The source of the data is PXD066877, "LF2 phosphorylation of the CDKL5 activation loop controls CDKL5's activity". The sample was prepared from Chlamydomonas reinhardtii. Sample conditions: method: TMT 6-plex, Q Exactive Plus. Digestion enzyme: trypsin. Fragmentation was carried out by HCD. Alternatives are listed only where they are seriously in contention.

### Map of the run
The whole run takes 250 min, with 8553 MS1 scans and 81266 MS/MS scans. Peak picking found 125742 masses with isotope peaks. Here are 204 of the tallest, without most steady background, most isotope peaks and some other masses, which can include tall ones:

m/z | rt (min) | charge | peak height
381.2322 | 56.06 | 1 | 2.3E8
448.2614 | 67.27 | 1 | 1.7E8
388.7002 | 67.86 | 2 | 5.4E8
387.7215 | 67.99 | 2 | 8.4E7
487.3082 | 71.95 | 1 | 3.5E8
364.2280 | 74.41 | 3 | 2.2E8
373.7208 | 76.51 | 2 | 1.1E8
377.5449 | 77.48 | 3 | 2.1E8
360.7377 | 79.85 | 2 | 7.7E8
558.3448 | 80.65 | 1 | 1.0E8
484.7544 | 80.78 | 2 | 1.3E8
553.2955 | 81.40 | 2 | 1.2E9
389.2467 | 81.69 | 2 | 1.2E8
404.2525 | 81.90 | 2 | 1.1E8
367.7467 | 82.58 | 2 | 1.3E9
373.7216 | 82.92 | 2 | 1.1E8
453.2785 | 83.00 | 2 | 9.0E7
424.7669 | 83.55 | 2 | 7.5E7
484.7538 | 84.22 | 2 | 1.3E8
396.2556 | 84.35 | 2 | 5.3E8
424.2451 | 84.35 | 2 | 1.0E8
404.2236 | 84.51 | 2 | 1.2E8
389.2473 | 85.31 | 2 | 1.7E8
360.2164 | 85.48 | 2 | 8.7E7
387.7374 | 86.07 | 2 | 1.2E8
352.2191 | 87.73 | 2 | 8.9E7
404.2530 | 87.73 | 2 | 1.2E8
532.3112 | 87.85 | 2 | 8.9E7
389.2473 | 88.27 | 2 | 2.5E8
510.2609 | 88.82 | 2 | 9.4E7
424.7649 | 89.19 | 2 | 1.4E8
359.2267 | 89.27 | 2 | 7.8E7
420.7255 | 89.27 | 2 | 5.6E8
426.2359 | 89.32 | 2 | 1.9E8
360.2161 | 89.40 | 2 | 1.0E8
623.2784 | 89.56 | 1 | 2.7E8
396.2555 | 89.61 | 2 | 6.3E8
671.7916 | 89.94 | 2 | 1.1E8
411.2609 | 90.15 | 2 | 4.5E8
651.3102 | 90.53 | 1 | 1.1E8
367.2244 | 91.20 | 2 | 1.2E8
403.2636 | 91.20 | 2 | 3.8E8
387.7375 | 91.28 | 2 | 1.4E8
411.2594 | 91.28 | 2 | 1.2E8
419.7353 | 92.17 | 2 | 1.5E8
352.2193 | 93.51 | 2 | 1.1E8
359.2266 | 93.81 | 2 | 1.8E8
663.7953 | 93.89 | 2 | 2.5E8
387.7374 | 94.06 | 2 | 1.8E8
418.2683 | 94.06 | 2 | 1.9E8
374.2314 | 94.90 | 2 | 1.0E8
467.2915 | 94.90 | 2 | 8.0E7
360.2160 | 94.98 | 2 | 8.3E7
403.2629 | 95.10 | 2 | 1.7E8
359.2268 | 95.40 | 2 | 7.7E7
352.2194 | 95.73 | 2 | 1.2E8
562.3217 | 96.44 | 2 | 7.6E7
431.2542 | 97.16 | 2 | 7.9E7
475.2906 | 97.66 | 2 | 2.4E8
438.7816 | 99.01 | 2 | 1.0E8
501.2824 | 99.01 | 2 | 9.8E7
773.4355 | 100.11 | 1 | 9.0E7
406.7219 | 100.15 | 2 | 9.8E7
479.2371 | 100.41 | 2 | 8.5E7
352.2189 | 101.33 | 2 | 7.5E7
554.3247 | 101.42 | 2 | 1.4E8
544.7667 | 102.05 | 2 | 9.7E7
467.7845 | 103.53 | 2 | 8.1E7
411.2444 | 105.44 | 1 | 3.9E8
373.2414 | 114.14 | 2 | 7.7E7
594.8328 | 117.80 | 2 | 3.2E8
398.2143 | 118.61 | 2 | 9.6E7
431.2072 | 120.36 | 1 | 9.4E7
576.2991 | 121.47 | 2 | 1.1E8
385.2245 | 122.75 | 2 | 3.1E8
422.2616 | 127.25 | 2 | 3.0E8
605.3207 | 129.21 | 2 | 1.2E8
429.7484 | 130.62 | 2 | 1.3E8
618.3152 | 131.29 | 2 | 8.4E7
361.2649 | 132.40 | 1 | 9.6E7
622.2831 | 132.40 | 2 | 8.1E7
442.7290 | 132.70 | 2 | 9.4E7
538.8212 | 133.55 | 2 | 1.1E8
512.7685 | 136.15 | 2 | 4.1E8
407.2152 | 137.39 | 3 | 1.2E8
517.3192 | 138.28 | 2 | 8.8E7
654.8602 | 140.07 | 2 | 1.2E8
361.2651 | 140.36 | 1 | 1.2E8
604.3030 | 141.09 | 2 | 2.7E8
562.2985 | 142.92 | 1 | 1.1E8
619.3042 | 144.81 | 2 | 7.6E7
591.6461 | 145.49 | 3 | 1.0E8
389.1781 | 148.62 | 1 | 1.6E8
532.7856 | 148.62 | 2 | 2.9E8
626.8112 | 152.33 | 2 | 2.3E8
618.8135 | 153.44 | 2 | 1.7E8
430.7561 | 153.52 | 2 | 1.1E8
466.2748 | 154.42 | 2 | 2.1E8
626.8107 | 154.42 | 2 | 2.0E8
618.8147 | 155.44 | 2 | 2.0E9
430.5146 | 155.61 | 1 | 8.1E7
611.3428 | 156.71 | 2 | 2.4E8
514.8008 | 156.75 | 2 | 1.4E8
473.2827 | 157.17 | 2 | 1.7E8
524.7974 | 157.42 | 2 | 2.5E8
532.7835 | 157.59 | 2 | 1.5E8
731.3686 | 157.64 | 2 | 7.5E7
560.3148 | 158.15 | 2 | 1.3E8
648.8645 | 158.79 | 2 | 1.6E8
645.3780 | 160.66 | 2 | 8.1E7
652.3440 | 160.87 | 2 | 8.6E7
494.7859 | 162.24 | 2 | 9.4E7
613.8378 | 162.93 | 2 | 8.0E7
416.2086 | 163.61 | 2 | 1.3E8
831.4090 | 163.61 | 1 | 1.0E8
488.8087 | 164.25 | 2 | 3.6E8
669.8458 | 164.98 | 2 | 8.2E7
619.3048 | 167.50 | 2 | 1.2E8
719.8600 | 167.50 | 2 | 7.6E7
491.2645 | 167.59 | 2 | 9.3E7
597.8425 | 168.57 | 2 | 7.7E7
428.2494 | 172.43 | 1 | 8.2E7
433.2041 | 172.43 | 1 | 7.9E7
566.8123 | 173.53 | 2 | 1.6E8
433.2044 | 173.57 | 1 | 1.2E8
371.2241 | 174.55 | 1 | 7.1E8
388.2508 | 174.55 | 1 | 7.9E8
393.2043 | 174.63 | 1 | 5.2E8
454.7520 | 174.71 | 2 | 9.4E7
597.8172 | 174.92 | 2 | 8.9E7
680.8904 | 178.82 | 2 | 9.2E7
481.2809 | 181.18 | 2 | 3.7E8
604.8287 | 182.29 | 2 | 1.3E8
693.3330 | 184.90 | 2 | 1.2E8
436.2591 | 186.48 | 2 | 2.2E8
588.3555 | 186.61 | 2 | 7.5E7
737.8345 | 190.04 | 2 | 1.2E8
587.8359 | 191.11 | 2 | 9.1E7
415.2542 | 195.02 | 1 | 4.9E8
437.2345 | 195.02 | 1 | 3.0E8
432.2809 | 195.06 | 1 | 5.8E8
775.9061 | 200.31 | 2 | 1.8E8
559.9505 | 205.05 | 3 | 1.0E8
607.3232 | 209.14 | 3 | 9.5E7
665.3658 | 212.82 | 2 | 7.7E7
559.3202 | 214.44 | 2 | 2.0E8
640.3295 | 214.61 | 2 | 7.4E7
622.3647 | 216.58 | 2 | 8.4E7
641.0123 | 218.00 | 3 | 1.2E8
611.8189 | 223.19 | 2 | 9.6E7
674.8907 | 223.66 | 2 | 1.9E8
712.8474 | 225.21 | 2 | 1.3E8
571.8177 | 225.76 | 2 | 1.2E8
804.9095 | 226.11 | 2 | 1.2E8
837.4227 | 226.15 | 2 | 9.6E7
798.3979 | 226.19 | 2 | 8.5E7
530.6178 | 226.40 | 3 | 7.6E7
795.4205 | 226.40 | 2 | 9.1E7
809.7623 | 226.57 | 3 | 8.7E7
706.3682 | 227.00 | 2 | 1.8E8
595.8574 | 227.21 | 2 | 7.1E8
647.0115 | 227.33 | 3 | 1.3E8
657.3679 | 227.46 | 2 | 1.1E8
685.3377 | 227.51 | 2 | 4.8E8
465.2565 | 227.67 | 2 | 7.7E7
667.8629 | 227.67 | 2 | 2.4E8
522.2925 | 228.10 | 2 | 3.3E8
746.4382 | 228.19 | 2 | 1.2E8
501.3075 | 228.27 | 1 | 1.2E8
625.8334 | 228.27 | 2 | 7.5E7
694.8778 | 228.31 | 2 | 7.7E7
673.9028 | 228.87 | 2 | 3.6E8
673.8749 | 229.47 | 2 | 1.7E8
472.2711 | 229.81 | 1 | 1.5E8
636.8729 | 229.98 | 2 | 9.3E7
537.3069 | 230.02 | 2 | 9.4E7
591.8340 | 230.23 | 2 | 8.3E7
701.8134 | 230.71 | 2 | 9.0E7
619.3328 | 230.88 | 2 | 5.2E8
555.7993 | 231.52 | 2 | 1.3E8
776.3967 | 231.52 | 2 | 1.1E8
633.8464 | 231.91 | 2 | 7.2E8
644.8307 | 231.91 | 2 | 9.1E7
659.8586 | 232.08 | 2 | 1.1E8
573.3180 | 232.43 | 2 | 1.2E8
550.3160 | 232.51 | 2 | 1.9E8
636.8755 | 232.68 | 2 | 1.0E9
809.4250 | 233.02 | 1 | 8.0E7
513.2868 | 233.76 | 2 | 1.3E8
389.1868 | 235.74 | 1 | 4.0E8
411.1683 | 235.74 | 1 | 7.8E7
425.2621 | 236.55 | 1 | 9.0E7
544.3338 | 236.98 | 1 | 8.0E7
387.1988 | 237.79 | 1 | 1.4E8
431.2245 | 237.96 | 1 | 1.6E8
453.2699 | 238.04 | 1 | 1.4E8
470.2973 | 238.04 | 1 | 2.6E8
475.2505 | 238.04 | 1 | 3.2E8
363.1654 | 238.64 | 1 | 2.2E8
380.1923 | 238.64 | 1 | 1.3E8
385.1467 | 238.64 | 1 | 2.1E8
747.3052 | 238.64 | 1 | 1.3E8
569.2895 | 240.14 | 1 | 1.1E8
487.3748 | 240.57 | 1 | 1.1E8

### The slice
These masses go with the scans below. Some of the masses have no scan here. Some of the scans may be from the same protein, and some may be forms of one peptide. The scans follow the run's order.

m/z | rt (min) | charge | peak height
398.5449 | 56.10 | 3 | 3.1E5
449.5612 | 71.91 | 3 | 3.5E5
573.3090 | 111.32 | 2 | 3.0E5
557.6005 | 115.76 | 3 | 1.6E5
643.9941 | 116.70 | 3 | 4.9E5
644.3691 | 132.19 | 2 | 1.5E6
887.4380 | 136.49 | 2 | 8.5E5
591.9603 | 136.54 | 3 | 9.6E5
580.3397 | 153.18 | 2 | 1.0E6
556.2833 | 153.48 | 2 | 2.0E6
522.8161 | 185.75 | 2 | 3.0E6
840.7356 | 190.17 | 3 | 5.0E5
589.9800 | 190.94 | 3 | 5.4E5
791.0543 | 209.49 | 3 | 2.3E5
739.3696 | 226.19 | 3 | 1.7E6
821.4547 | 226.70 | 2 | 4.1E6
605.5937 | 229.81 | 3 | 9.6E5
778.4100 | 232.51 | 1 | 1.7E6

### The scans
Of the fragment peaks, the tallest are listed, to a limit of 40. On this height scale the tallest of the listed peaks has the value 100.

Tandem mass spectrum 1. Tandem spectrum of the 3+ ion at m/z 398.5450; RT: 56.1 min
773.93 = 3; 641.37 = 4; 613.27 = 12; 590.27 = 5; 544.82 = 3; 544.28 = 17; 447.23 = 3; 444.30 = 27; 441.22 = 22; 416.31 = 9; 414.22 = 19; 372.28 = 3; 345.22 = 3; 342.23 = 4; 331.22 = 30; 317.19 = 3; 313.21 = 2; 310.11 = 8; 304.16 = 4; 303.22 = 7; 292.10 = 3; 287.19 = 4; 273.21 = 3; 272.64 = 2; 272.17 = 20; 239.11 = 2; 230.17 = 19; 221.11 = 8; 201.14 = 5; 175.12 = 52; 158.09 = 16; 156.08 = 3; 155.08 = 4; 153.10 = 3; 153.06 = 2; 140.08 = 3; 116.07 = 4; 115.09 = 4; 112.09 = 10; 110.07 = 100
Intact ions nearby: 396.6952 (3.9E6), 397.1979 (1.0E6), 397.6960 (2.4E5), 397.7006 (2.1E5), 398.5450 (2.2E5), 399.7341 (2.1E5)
Marked peaks: immonium H at 110.07, y1 at 175.12, b1 at 331.22, b2 at 444.30, y3 at 441.22, intact tag at 230.17, y1-NH3 at 158.09, y5 at 613.27, immonium R-NH3 at 112.09, a2 at 416.31, y3++ at 221.11, HGD internal at 310.11, a1 at 303.22, y2 at 304.16
Candidate: (+229.16)-TLHGDHER [98%]
From: Acetyl-coenzyme A synthetase (CHLRE_07g353450v5, A8JFR9)

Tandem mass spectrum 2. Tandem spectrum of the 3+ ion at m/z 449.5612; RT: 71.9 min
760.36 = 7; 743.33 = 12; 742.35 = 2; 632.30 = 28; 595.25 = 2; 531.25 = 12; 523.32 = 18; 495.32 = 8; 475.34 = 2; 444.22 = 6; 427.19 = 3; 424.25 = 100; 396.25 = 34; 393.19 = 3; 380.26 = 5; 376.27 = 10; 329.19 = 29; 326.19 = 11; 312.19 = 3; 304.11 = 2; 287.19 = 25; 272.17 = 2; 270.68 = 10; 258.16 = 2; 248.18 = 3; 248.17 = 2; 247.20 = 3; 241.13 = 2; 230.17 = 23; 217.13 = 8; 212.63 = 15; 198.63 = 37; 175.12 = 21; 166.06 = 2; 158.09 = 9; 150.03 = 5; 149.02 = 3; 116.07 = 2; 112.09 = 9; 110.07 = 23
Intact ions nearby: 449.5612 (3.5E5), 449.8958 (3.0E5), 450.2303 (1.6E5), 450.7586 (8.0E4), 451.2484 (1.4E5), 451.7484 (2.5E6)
Marked peaks: b2 at 424.25, a2 at 396.25, y3-CH4SO at 329.19, y6-CH4SO at 632.30, b1 at 287.19, immonium H at 110.07, intact tag at 230.17, y1 at 175.12, b3 at 523.32, b2++ at 212.63, y5-CH4SO at 531.25, b4++ at 326.19, immonium R-NH3 at 112.09, y1-NH3 at 158.09, a3 at 495.32, y7-CH4SO at 760.36, y4-CH4SO at 444.22, y3 at 393.19, TSD internal at 304.11, y2-CH4SO at 258.16, y5 at 595.25
Candidate: (+229.16)-GHVQTSDAM(+15.99)R [99%]
From: Acetyl-coenzyme A synthetase (CHLRE_07g353450v5, A8JFR9)

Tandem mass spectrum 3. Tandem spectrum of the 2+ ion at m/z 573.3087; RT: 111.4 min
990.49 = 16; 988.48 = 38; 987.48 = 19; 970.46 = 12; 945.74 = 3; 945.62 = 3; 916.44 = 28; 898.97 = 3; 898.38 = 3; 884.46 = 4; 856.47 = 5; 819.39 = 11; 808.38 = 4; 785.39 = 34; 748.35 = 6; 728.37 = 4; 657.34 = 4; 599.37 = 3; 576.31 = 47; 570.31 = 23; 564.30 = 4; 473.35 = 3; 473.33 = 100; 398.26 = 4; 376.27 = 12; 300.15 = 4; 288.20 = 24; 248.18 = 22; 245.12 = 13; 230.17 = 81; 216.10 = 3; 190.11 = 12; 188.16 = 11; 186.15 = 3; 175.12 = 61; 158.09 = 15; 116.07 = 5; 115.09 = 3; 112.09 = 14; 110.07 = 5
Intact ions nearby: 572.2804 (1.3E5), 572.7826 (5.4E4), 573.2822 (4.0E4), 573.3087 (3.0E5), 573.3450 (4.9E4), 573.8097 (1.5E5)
Marked peaks: intact tag at 230.17, y1 at 175.12, y6 at 576.31, b7 at 785.39, b4 at 570.31, y1-NH3 at 158.09, immonium R-NH3 at 112.09, y2-NH3 at 245.12, y9 at 819.39, y8 at 748.35, a8 at 856.47, precursor-H2O++ at 564.30, b2 at 398.26, b8 at 884.46, b5 at 657.34, b6 at 728.37, SAG internal at 216.10
Candidate: (+229.16)-PAGDSAGVSR [99%]
From: PAS domain-containing protein (CHLRE_10g427850v5, A0A2K3D9L6)

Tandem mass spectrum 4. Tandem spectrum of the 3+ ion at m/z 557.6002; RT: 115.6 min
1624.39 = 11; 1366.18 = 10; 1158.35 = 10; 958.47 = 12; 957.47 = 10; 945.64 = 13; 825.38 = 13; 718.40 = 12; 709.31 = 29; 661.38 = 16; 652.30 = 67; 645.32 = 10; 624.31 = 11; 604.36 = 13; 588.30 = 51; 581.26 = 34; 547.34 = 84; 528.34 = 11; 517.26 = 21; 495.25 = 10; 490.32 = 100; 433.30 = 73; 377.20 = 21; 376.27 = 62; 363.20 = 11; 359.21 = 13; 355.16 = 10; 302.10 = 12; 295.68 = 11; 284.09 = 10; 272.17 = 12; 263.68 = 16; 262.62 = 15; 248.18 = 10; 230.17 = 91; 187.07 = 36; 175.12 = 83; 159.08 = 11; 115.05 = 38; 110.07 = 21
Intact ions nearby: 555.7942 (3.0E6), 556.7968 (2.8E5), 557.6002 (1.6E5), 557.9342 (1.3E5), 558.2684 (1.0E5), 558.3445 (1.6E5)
Marked peaks: y3 at 490.32, intact tag at 230.17, y4 at 547.34, y2 at 433.30, b4 at 652.30, y1 at 376.27, b4-CH4SO at 588.30, GG internal at 115.05, GE internal at 187.07, b3 at 581.26, b5 at 709.31, b1 at 377.20, b3-CH4SO at 517.26, y6 at 661.38, y5 at 604.36, y7 at 718.40, GED internal at 302.10, GE-CO internal at 159.08, a4 at 624.31, b5-CH4SO at 645.32, GED-H2O internal at 284.09
Candidate: (+229.16)-M(+15.99)M(+15.99)GAGEDGGGGGGK(+229.16) [99%]
From: PAS domain-containing protein (CHLRE_10g427850v5, A0A2K3D9L6)

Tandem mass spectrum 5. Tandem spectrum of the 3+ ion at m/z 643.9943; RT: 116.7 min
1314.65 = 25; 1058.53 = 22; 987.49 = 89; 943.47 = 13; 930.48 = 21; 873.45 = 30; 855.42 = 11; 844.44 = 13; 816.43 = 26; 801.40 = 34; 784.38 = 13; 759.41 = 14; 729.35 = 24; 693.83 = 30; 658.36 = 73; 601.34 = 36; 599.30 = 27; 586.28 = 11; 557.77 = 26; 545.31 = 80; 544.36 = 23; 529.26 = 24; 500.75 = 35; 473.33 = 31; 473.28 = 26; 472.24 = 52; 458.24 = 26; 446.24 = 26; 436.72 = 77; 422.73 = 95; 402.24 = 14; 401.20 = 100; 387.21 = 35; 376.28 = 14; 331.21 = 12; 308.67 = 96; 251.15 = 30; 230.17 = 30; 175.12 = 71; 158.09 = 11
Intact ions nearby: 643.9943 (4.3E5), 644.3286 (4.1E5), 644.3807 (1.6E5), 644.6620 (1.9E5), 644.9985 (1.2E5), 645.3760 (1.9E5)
Marked peaks: b5++ at 401.20, b3++ at 308.67, y13 at 987.49, b6++ at 436.72, y8 at 658.36, y1 at 175.12, b7++ at 472.24, y7 at 601.34, b8++ at 500.75, b5 at 801.40, b14++ at 693.83, y11 at 873.45, intact tag at 230.17, b2++ at 251.15, b3-NH3 at 599.30, y5 at 473.28, b10++ at 557.77, y10 at 816.43, y17 at 1314.65, b15++ at 729.35, b9++ at 529.26, y14 at 1058.53, y12 at 930.48, y9 at 759.41, y4 at 402.24, b7 at 943.47, b5-NH3 at 784.38, y3 at 331.21, b6-NH3 at 855.42, y1-NH3 at 158.09, b11++ at 586.28
Candidate: (+229.16)-RDDANAAGGGGTGGAAAGVR [99%]
From: PAS domain-containing protein (CHLRE_10g427850v5, A0A2K3D9L6)

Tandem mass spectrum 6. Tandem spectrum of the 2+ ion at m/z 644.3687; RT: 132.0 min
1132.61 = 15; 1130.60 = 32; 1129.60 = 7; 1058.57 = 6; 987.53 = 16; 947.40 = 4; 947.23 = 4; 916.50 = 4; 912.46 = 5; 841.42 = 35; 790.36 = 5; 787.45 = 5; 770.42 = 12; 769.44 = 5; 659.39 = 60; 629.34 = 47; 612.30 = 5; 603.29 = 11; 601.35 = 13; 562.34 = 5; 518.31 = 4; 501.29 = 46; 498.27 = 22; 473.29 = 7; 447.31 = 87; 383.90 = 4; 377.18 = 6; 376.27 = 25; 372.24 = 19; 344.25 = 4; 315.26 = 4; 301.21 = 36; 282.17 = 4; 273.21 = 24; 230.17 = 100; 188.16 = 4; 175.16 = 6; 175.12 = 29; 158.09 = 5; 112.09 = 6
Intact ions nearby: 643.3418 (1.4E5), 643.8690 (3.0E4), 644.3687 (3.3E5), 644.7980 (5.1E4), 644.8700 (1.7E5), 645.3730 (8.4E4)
Marked peaks: intact tag at 230.17, y2 at 447.31, y4 at 659.39, b4 at 629.34, b3 at 501.29, b1 at 301.21, b6 at 841.42, y1 at 376.27, a1 at 273.21, b2 at 372.24, y7 at 987.53, a4 at 601.35, y5-NH3 at 770.42, a3 at 473.29, b7 at 912.46, y5-H2O at 769.44, y5 at 787.45, y3 at 562.34, a2 at 344.25, y6 at 916.50
Candidate: (+229.16)-AAEQPDAK(+229.16) [99%]
From: SSD domain-containing protein (CHLRE_12g496350v5, A0A2K3D3I8)

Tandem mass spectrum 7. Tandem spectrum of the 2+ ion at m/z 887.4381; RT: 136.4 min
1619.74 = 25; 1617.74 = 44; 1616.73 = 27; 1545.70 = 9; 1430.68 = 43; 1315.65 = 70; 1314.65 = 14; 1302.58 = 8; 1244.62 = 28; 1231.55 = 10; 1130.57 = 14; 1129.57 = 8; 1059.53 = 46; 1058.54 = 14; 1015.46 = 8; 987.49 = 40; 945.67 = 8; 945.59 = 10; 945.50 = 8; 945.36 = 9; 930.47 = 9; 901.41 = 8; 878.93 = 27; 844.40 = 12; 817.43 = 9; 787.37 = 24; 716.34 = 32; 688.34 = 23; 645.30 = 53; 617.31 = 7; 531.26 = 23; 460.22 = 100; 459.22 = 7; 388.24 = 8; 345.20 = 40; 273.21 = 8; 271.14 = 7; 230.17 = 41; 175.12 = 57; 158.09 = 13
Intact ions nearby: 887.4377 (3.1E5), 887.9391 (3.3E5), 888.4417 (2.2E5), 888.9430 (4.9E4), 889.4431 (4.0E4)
Relative to scan 5, the neutral mass is about 156.10 Da lighter. Shared peaks include that scan's y1, y12, y13, y14 and y17. Shifted by that mass: scan 5's b5 to 645.30 (b4 here), b7 to 787.37 (b6 here).
Marked peaks: b2 at 460.22, y1 at 175.12, b4 at 645.30, intact tag at 230.17, b1 at 345.20, y13 at 987.49, b5 at 716.34, precursor-NH3++ at 878.93, b6 at 787.37, b3 at 531.26, a5 at 688.34, y17 at 1314.65, y14 at 1058.54, y1-NH3 at 158.09, b7 at 844.40, y12 at 930.47, b10 at 1015.46, y15 at 1129.57, a4 at 617.31, GAAA internal at 271.14
Candidate: (+229.16)-DDANAAGGGGTGGAAAGVR [99%]
From: PAS domain-containing protein (CHLRE_10g427850v5, A0A2K3D9L6)

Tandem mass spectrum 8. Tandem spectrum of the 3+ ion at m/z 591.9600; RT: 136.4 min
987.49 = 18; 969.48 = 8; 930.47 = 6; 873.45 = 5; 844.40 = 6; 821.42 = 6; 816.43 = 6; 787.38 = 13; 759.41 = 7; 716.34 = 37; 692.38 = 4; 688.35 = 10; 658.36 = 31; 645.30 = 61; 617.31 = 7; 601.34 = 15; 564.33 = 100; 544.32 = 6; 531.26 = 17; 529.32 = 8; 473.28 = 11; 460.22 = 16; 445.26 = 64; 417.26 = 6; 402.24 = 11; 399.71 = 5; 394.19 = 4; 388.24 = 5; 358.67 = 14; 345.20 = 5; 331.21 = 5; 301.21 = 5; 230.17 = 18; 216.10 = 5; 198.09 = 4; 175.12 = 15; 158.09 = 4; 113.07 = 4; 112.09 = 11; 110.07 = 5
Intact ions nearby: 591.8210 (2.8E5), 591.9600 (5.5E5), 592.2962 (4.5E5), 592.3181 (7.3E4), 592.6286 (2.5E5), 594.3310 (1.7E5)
The same neutral mass as scan 7, in a different charge state and at about the same time. Shared peaks include that scan's b3, b4, b5, b6, b7, y1, y12 and y13.
Marked peaks: b4 at 645.30, b5 at 716.34, y8 at 658.36, y13 at 987.49, intact tag at 230.17, b3 at 531.26, b2 at 460.22, y1 at 175.12, y7 at 601.34, b6 at 787.38, immonium R-NH3 at 112.09, y5 at 473.28, y4 at 402.24, a5 at 688.35, y13-H2O at 969.48, y9 at 759.41, a4 at 617.31, y12 at 930.47, y6 at 544.32, b7 at 844.40, y10 at 816.43, y11 at 873.45, y3 at 331.21, b1 at 345.20, y10-H2O++ at 399.71, GGT internal at 216.10, GGT-H2O internal at 198.09, y1-NH3 at 158.09
Candidate: (+229.16)-DDANAAGGGGTGGAAAGVR [99%]
From: PAS domain-containing protein (CHLRE_10g427850v5, A0A2K3D9L6)

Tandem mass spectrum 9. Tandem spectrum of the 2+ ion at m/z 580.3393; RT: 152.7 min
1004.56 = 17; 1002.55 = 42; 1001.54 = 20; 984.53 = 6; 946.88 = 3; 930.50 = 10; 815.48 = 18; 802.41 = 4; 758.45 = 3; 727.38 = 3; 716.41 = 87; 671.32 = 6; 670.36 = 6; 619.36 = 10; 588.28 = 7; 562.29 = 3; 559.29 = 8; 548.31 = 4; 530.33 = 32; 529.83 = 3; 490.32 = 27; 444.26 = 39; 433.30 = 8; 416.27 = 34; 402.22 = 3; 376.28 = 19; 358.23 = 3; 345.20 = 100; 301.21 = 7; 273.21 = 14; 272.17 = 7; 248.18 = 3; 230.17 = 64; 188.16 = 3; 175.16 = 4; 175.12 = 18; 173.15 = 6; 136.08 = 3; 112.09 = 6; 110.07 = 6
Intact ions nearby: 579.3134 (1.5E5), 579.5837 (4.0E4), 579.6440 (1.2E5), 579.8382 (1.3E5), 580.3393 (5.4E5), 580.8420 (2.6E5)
Marked peaks: b1 at 345.20, y5 at 716.41, intact tag at 230.17, b2 at 444.26, a2 at 416.27, y3 at 490.32, y1 at 376.28, y6 at 815.48, y4 at 619.36, y2 at 433.30, b4 at 670.36, b5 at 727.38
Candidate: (+229.16)-DVPEGGK(+229.16) [99%]
From: phosphoglucomutase (alpha-D-glucose-1,6-bisphosphate-dependent) (CHLRE_06g278210v5, A8J8Z1)

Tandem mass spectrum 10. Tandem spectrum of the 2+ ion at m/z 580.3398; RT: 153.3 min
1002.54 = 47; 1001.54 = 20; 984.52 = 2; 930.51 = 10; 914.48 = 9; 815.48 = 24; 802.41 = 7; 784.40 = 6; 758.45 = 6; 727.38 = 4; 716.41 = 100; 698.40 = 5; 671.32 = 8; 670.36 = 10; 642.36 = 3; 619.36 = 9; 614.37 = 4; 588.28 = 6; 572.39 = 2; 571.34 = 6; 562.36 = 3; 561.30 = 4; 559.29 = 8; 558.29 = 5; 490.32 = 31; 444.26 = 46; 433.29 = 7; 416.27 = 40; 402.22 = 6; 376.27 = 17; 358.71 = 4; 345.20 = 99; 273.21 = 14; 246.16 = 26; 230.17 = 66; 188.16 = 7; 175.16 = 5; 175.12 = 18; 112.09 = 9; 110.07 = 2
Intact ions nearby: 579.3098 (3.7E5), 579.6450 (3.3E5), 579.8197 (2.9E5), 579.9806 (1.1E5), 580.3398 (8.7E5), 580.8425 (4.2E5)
The same precursor as scan 9. Shared peaks include that scan's b4, b5, y1, y2, y3, y4, y5 and y6.
Marked peaks: y5 at 716.41, b1 at 345.20, intact tag at 230.17, b2 at 444.26, a2 at 416.27, y3 at 490.32, y6 at 815.48, y1 at 376.27, b4 at 670.36, y4 at 619.36, y2 at 433.29, precursor-H2O++ at 571.34, b6 at 784.40, y5-H2O at 698.40, b5 at 727.38, y5++ at 358.71, a4 at 642.36
Candidate: (+229.16)-DVPEGGK(+229.16) [99%]
From: phosphoglucomutase (alpha-D-glucose-1,6-bisphosphate-dependent) (CHLRE_06g278210v5, A8J8Z1)

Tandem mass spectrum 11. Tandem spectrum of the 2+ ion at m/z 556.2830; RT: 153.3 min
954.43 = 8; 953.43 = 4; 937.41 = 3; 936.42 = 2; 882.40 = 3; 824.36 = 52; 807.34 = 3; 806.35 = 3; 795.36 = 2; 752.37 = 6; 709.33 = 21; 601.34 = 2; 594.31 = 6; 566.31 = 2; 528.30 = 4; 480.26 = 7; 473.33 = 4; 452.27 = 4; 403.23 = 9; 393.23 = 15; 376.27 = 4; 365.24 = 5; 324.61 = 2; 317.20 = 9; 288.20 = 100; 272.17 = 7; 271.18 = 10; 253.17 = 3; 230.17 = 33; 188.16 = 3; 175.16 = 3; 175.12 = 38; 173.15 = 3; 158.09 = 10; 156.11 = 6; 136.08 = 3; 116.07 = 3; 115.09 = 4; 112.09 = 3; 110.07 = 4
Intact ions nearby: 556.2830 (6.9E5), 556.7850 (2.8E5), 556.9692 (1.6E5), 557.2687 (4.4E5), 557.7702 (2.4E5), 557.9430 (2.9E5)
Marked peaks: y2 at 288.20, b5 at 824.36, y1 at 175.12, intact tag at 230.17, b4 at 709.33, y1-NH3 at 158.09, y2-NH3 at 271.18, b1 at 317.20, y3 at 403.23, b2 at 480.26, b3 at 594.31, a2 at 452.27, immonium R-NH3 at 112.09, immonium Y at 136.08, b5-H2O at 806.35, b5-NH3 at 807.34, y6 at 795.36, a3 at 566.31
Candidate: (+229.16)-SYNDDLR [99%]
From: SSD domain-containing protein (CHLRE_12g496350v5, A0A2K3D3I8)

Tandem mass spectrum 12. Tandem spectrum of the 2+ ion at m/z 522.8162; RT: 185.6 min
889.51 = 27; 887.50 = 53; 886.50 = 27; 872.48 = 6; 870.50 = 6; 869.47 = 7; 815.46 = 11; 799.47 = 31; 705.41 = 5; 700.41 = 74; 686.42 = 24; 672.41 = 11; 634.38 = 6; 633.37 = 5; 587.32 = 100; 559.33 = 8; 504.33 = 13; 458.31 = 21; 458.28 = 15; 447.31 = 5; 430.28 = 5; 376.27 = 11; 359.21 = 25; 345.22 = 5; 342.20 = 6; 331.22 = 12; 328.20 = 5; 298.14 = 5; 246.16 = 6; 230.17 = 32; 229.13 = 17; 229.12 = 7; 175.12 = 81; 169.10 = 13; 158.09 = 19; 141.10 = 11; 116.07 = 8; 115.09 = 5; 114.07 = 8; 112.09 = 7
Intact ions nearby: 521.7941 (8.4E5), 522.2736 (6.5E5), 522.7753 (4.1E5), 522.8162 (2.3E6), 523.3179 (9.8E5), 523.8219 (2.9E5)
Marked peaks: b3 at 587.32, y1 at 175.12, b4 at 700.41, intact tag at 230.17, b5 at 799.47, b1 at 359.21, y6 at 686.42, y4 at 458.31, y1-NH3 at 158.09, y2-NH3 at 229.13, b2 at 458.28, a1 at 331.22, a4 at 672.41, a3 at 559.33, immonium R-NH3 at 112.09, VE internal at 229.12, VEI internal at 342.20, b6 at 870.50, y2 at 246.16, a2 at 430.28, y3-NH3 at 328.20, y3 at 345.22
Candidate: (+229.16)-EVEIVAR [99%]
From: PAS domain-containing protein (CHLRE_10g427850v5, A0A2K3D9L6)

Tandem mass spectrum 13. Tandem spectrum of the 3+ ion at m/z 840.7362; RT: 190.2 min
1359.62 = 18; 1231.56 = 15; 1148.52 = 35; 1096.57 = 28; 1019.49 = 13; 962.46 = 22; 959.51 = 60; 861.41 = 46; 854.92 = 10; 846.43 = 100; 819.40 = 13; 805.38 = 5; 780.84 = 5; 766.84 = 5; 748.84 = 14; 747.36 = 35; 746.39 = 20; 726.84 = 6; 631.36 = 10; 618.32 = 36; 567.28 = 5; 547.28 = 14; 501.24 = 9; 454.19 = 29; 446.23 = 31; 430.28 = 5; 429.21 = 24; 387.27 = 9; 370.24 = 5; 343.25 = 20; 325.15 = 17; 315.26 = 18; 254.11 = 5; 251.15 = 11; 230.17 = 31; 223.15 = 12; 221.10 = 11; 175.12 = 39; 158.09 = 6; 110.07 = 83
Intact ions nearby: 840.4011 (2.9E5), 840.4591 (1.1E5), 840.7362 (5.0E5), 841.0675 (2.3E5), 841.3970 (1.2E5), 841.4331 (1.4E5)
Marked peaks: y8 at 846.43, immonium H at 110.07, y9 at 959.51, b6 at 861.41, y1 at 175.12, y6 at 618.32, y7 at 747.36, b9 at 1148.52, intact tag at 230.17, y4 at 446.23, y10 at 1096.57, y4-NH3 at 429.21, b7 at 962.46, b5 at 746.39, b1 at 343.25, b11-CH4SO at 1359.62, a1 at 315.26, b10-CH4SO at 1231.56, y5 at 547.28, b8 at 1019.49, HI-CO internal at 223.15, HI internal at 251.15, b4 at 631.36, y1-NH3 at 158.09, b2 at 430.28, b12++ at 780.84
Candidate: (+229.16)-ISSNDDTGEM(+15.99)QHIVEATPSSR picked at isotope +1 [99%]
From: PAS domain-containing protein (CHLRE_10g427850v5, A0A2K3D9L6)

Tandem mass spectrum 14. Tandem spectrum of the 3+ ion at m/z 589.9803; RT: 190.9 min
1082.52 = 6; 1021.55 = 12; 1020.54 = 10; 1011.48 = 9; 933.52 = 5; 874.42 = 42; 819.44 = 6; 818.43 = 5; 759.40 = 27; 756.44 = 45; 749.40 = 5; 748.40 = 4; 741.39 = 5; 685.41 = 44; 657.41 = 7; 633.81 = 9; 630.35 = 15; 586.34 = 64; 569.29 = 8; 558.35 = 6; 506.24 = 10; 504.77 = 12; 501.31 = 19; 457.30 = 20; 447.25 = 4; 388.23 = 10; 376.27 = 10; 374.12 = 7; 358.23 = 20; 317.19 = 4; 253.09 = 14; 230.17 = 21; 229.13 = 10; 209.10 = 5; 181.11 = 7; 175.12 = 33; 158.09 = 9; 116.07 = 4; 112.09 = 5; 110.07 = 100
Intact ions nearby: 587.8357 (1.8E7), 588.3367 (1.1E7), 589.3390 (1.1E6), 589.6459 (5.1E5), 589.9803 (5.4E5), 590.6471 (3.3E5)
Marked peaks: immonium H at 110.07, b3 at 586.34, b5 at 756.44, b4 at 685.41, y8 at 874.42, y1 at 175.12, y7 at 759.40, intact tag at 230.17, b1 at 358.23, b2 at 457.30, y5 at 501.31, y6 at 630.35, HD internal at 253.09, b7++ at 504.77, y9++ at 506.24, y4 at 388.23, y2-NH3 at 229.13, b9++ at 633.81, y1-NH3 at 158.09, y9 at 1011.48, b8++ at 569.29, DEE internal at 374.12, a4 at 657.41, AH-CO internal at 181.11, a3 at 558.35, y10 at 1082.52, immonium R-NH3 at 112.09, AH internal at 209.10, y7-H2O at 741.39, b6++ at 447.25, y3 at 317.19
Candidate: (+229.16)-QVEVAHDEELAAAR picked at isotope +1 [99%]
From: Kinesin motor domain-containing protein (CHLRE_10g463026v5, A0A2K3DC11)

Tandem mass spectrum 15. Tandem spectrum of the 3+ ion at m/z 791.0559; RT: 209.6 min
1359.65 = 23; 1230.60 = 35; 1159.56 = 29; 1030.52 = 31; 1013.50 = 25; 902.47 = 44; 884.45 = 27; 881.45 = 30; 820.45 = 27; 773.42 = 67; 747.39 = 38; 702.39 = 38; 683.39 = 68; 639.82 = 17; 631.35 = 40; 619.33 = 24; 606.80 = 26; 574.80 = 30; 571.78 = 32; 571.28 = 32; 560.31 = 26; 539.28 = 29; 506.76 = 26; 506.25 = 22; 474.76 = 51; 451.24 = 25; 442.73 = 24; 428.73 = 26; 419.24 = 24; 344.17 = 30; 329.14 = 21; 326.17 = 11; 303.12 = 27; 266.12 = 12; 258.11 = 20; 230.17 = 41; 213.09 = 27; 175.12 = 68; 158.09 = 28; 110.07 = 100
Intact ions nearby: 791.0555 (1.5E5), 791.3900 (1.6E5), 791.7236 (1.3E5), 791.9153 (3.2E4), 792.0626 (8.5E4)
Marked peaks: immonium H at 110.07, b4-CH4SO at 683.39, y1 at 175.12, y9 at 773.42, y10 at 902.47, intact tag at 230.17, y7 at 631.35, y8 at 702.39, b4 at 747.39, y13 at 1230.60, y12-NH3++ at 571.78, b7++ at 571.28, y11 at 1030.52, y12 at 1159.56, y1-NH3 at 158.09, b5-CH4SO at 820.45, b5 at 884.45, y6 at 560.31, b8++ at 606.80, b6++ at 506.76, y11-NH3 at 1013.50, b5++ at 442.73, b3 at 619.33, y14 at 1359.65, b2 at 506.25, QEA internal at 329.14, QE internal at 258.11, QH internal at 266.12
Candidate: (+229.16)-EM(+15.99)LQHQEAEQEAAAATAAAR [99%]
From: PAS domain-containing protein (CHLRE_10g427850v5, A0A2K3D9L6)

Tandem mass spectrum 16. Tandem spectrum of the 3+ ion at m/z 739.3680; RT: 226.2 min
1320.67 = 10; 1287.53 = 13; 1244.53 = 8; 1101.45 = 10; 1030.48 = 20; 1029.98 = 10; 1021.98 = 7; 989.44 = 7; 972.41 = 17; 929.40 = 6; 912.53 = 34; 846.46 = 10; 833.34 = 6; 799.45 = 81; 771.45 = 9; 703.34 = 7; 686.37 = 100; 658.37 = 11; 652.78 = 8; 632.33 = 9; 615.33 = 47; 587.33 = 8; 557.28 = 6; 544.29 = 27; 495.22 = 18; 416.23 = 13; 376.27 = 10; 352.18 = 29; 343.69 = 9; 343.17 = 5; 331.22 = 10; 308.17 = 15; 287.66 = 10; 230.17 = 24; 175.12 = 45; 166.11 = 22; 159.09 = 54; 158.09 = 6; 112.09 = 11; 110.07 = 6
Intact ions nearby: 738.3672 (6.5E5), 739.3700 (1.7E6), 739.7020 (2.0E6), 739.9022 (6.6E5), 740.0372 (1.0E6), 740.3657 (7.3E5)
Marked peaks: b5 at 686.37, b6 at 799.45, immonium W at 159.09, b4 at 615.33, y1 at 175.12, b7 at 912.53, y5++ at 352.18, b3 at 544.29, intact tag at 230.17, y2++ at 166.11, y8++ at 495.22, y8-NH3 at 972.41, b2 at 416.23, y10-NH3 at 1287.53, a5 at 658.37, immonium R-NH3 at 112.09, y9-NH3 at 1101.45, y4++ at 287.66, y2 at 331.22, a6 at 771.45, y10++ at 652.78, a4 at 587.33, y8 at 989.44, y5 at 703.34, y1-NH3 at 158.09, y4-NH3 at 557.28, y5-H2O++ at 343.17
Candidate: (+229.16)-GEQAALIWEGNDENERR [99%]
From: Acetyl-coenzyme A synthetase (CHLRE_07g353450v5, A8JFR9)

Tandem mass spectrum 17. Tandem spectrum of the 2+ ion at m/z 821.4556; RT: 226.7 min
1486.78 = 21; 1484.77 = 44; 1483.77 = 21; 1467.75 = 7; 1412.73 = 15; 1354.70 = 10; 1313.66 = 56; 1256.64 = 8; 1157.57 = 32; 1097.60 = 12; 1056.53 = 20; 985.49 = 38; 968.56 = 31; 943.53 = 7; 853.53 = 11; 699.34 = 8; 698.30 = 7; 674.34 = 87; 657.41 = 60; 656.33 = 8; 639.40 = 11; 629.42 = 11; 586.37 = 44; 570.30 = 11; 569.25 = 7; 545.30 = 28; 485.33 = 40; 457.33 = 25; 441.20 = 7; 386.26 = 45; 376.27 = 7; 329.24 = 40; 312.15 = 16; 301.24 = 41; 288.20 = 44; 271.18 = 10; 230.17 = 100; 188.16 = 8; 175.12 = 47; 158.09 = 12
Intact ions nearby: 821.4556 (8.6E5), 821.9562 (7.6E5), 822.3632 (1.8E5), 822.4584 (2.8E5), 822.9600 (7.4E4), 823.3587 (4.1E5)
Marked peaks: intact tag at 230.17, y5 at 674.34, b5 at 657.41, y12 at 1313.66, y1 at 175.12, b2 at 386.26, b4 at 586.37, y2 at 288.20, a1 at 301.24, b3 at 485.33, b1 at 329.24, y8 at 985.49, y10 at 1157.57, b8 at 968.56, y4 at 545.30, a3 at 457.33, y9 at 1056.53, PVD internal at 312.15, b9 at 1097.60, y1-NH3 at 158.09, b7 at 853.53, b5-H2O at 639.40, a5 at 629.42, y2-NH3 at 271.18, b11 at 1354.70, y11 at 1256.64, y5-H2O at 656.33, PVDE internal at 441.20, PVDEQ internal at 569.25, PVDEQE internal at 698.30
Candidate: (+229.16)-VGVTAPVDEQELR [99%]
From: PAS domain-containing protein (CHLRE_10g427850v5, A0A2K3D9L6)

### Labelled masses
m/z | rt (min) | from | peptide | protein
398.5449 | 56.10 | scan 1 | (+229.16)-TLHGDHER | Acetyl-coenzyme A synthetase (A8JFR9)
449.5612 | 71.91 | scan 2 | (+229.16)-GHVQTSDAM(+15.99)R | Acetyl-coenzyme A synthetase (A8JFR9)
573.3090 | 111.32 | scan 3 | (+229.16)-PAGDSAGVSR | PAS domain-containing protein (A0A2K3D9L6)
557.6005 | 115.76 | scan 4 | (+229.16)-M(+15.99)M(+15.99)GAGEDGGGGGGK(+229.16) | PAS domain-containing protein (A0A2K3D9L6)
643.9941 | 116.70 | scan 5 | (+229.16)-RDDANAAGGGGTGGAAAGVR | PAS domain-containing protein (A0A2K3D9L6)
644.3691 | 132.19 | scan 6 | (+229.16)-AAEQPDAK(+229.16) | SSD domain-containing protein (A0A2K3D3I8)
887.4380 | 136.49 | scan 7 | (+229.16)-DDANAAGGGGTGGAAAGVR | PAS domain-containing protein (A0A2K3D9L6)
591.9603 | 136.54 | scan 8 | (+229.16)-DDANAAGGGGTGGAAAGVR | PAS domain-containing protein (A0A2K3D9L6)
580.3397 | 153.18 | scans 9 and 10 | (+229.16)-DVPEGGK(+229.16) | phosphoglucomutase (alpha-D-glucose-1,6-bisphosphate-dependent) (A8J8Z1)
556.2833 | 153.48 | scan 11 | (+229.16)-SYNDDLR | SSD domain-containing protein (A0A2K3D3I8)
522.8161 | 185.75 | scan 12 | (+229.16)-EVEIVAR | PAS domain-containing protein (A0A2K3D9L6)
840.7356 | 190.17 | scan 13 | (+229.16)-ISSNDDTGEM(+15.99)QHIVEATPSSR picked at isotope +1 | PAS domain-containing protein (A0A2K3D9L6)
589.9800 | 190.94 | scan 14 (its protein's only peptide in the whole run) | (+229.16)-QVEVAHDEELAAAR picked at isotope +1 | Kinesin motor domain-containing protein (A0A2K3DC11) (rests on one peptide)
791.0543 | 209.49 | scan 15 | (+229.16)-EM(+15.99)LQHQEAEQEAAAATAAAR | PAS domain-containing protein (A0A2K3D9L6)
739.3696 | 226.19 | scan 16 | (+229.16)-GEQAALIWEGNDENERR | Acetyl-coenzyme A synthetase (A8JFR9)
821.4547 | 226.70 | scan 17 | (+229.16)-VGVTAPVDEQELR | PAS domain-containing protein (A0A2K3D9L6)
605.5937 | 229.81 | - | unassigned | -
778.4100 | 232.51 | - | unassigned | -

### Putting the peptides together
- Scans 1, 2 and 16: 3 peptides of Acetyl-coenzyme A synthetase (CHLRE_07g353450v5, A8JFR9). These scans cover residues 101-117, 496-503 and 587-596 of its 667 residues.
- Scans 3, 4, 5, 7, 8, 12, 13, 15 and 17: 8 peptides of PAS domain-containing protein (CHLRE_10g427850v5, A0A2K3D9L6). These scans cover residues 386-392, 1080-1100, 1222-1234, 1770-1779, 2328-2347, 2386-2405 and 2959-2972 of its 3429 residues.
- Scans 6 and 11: 2 peptides of SSD domain-containing protein (CHLRE_12g496350v5, A0A2K3D3I8). These scans cover residues 808-814 and 1126-1133 of its 1146 residues.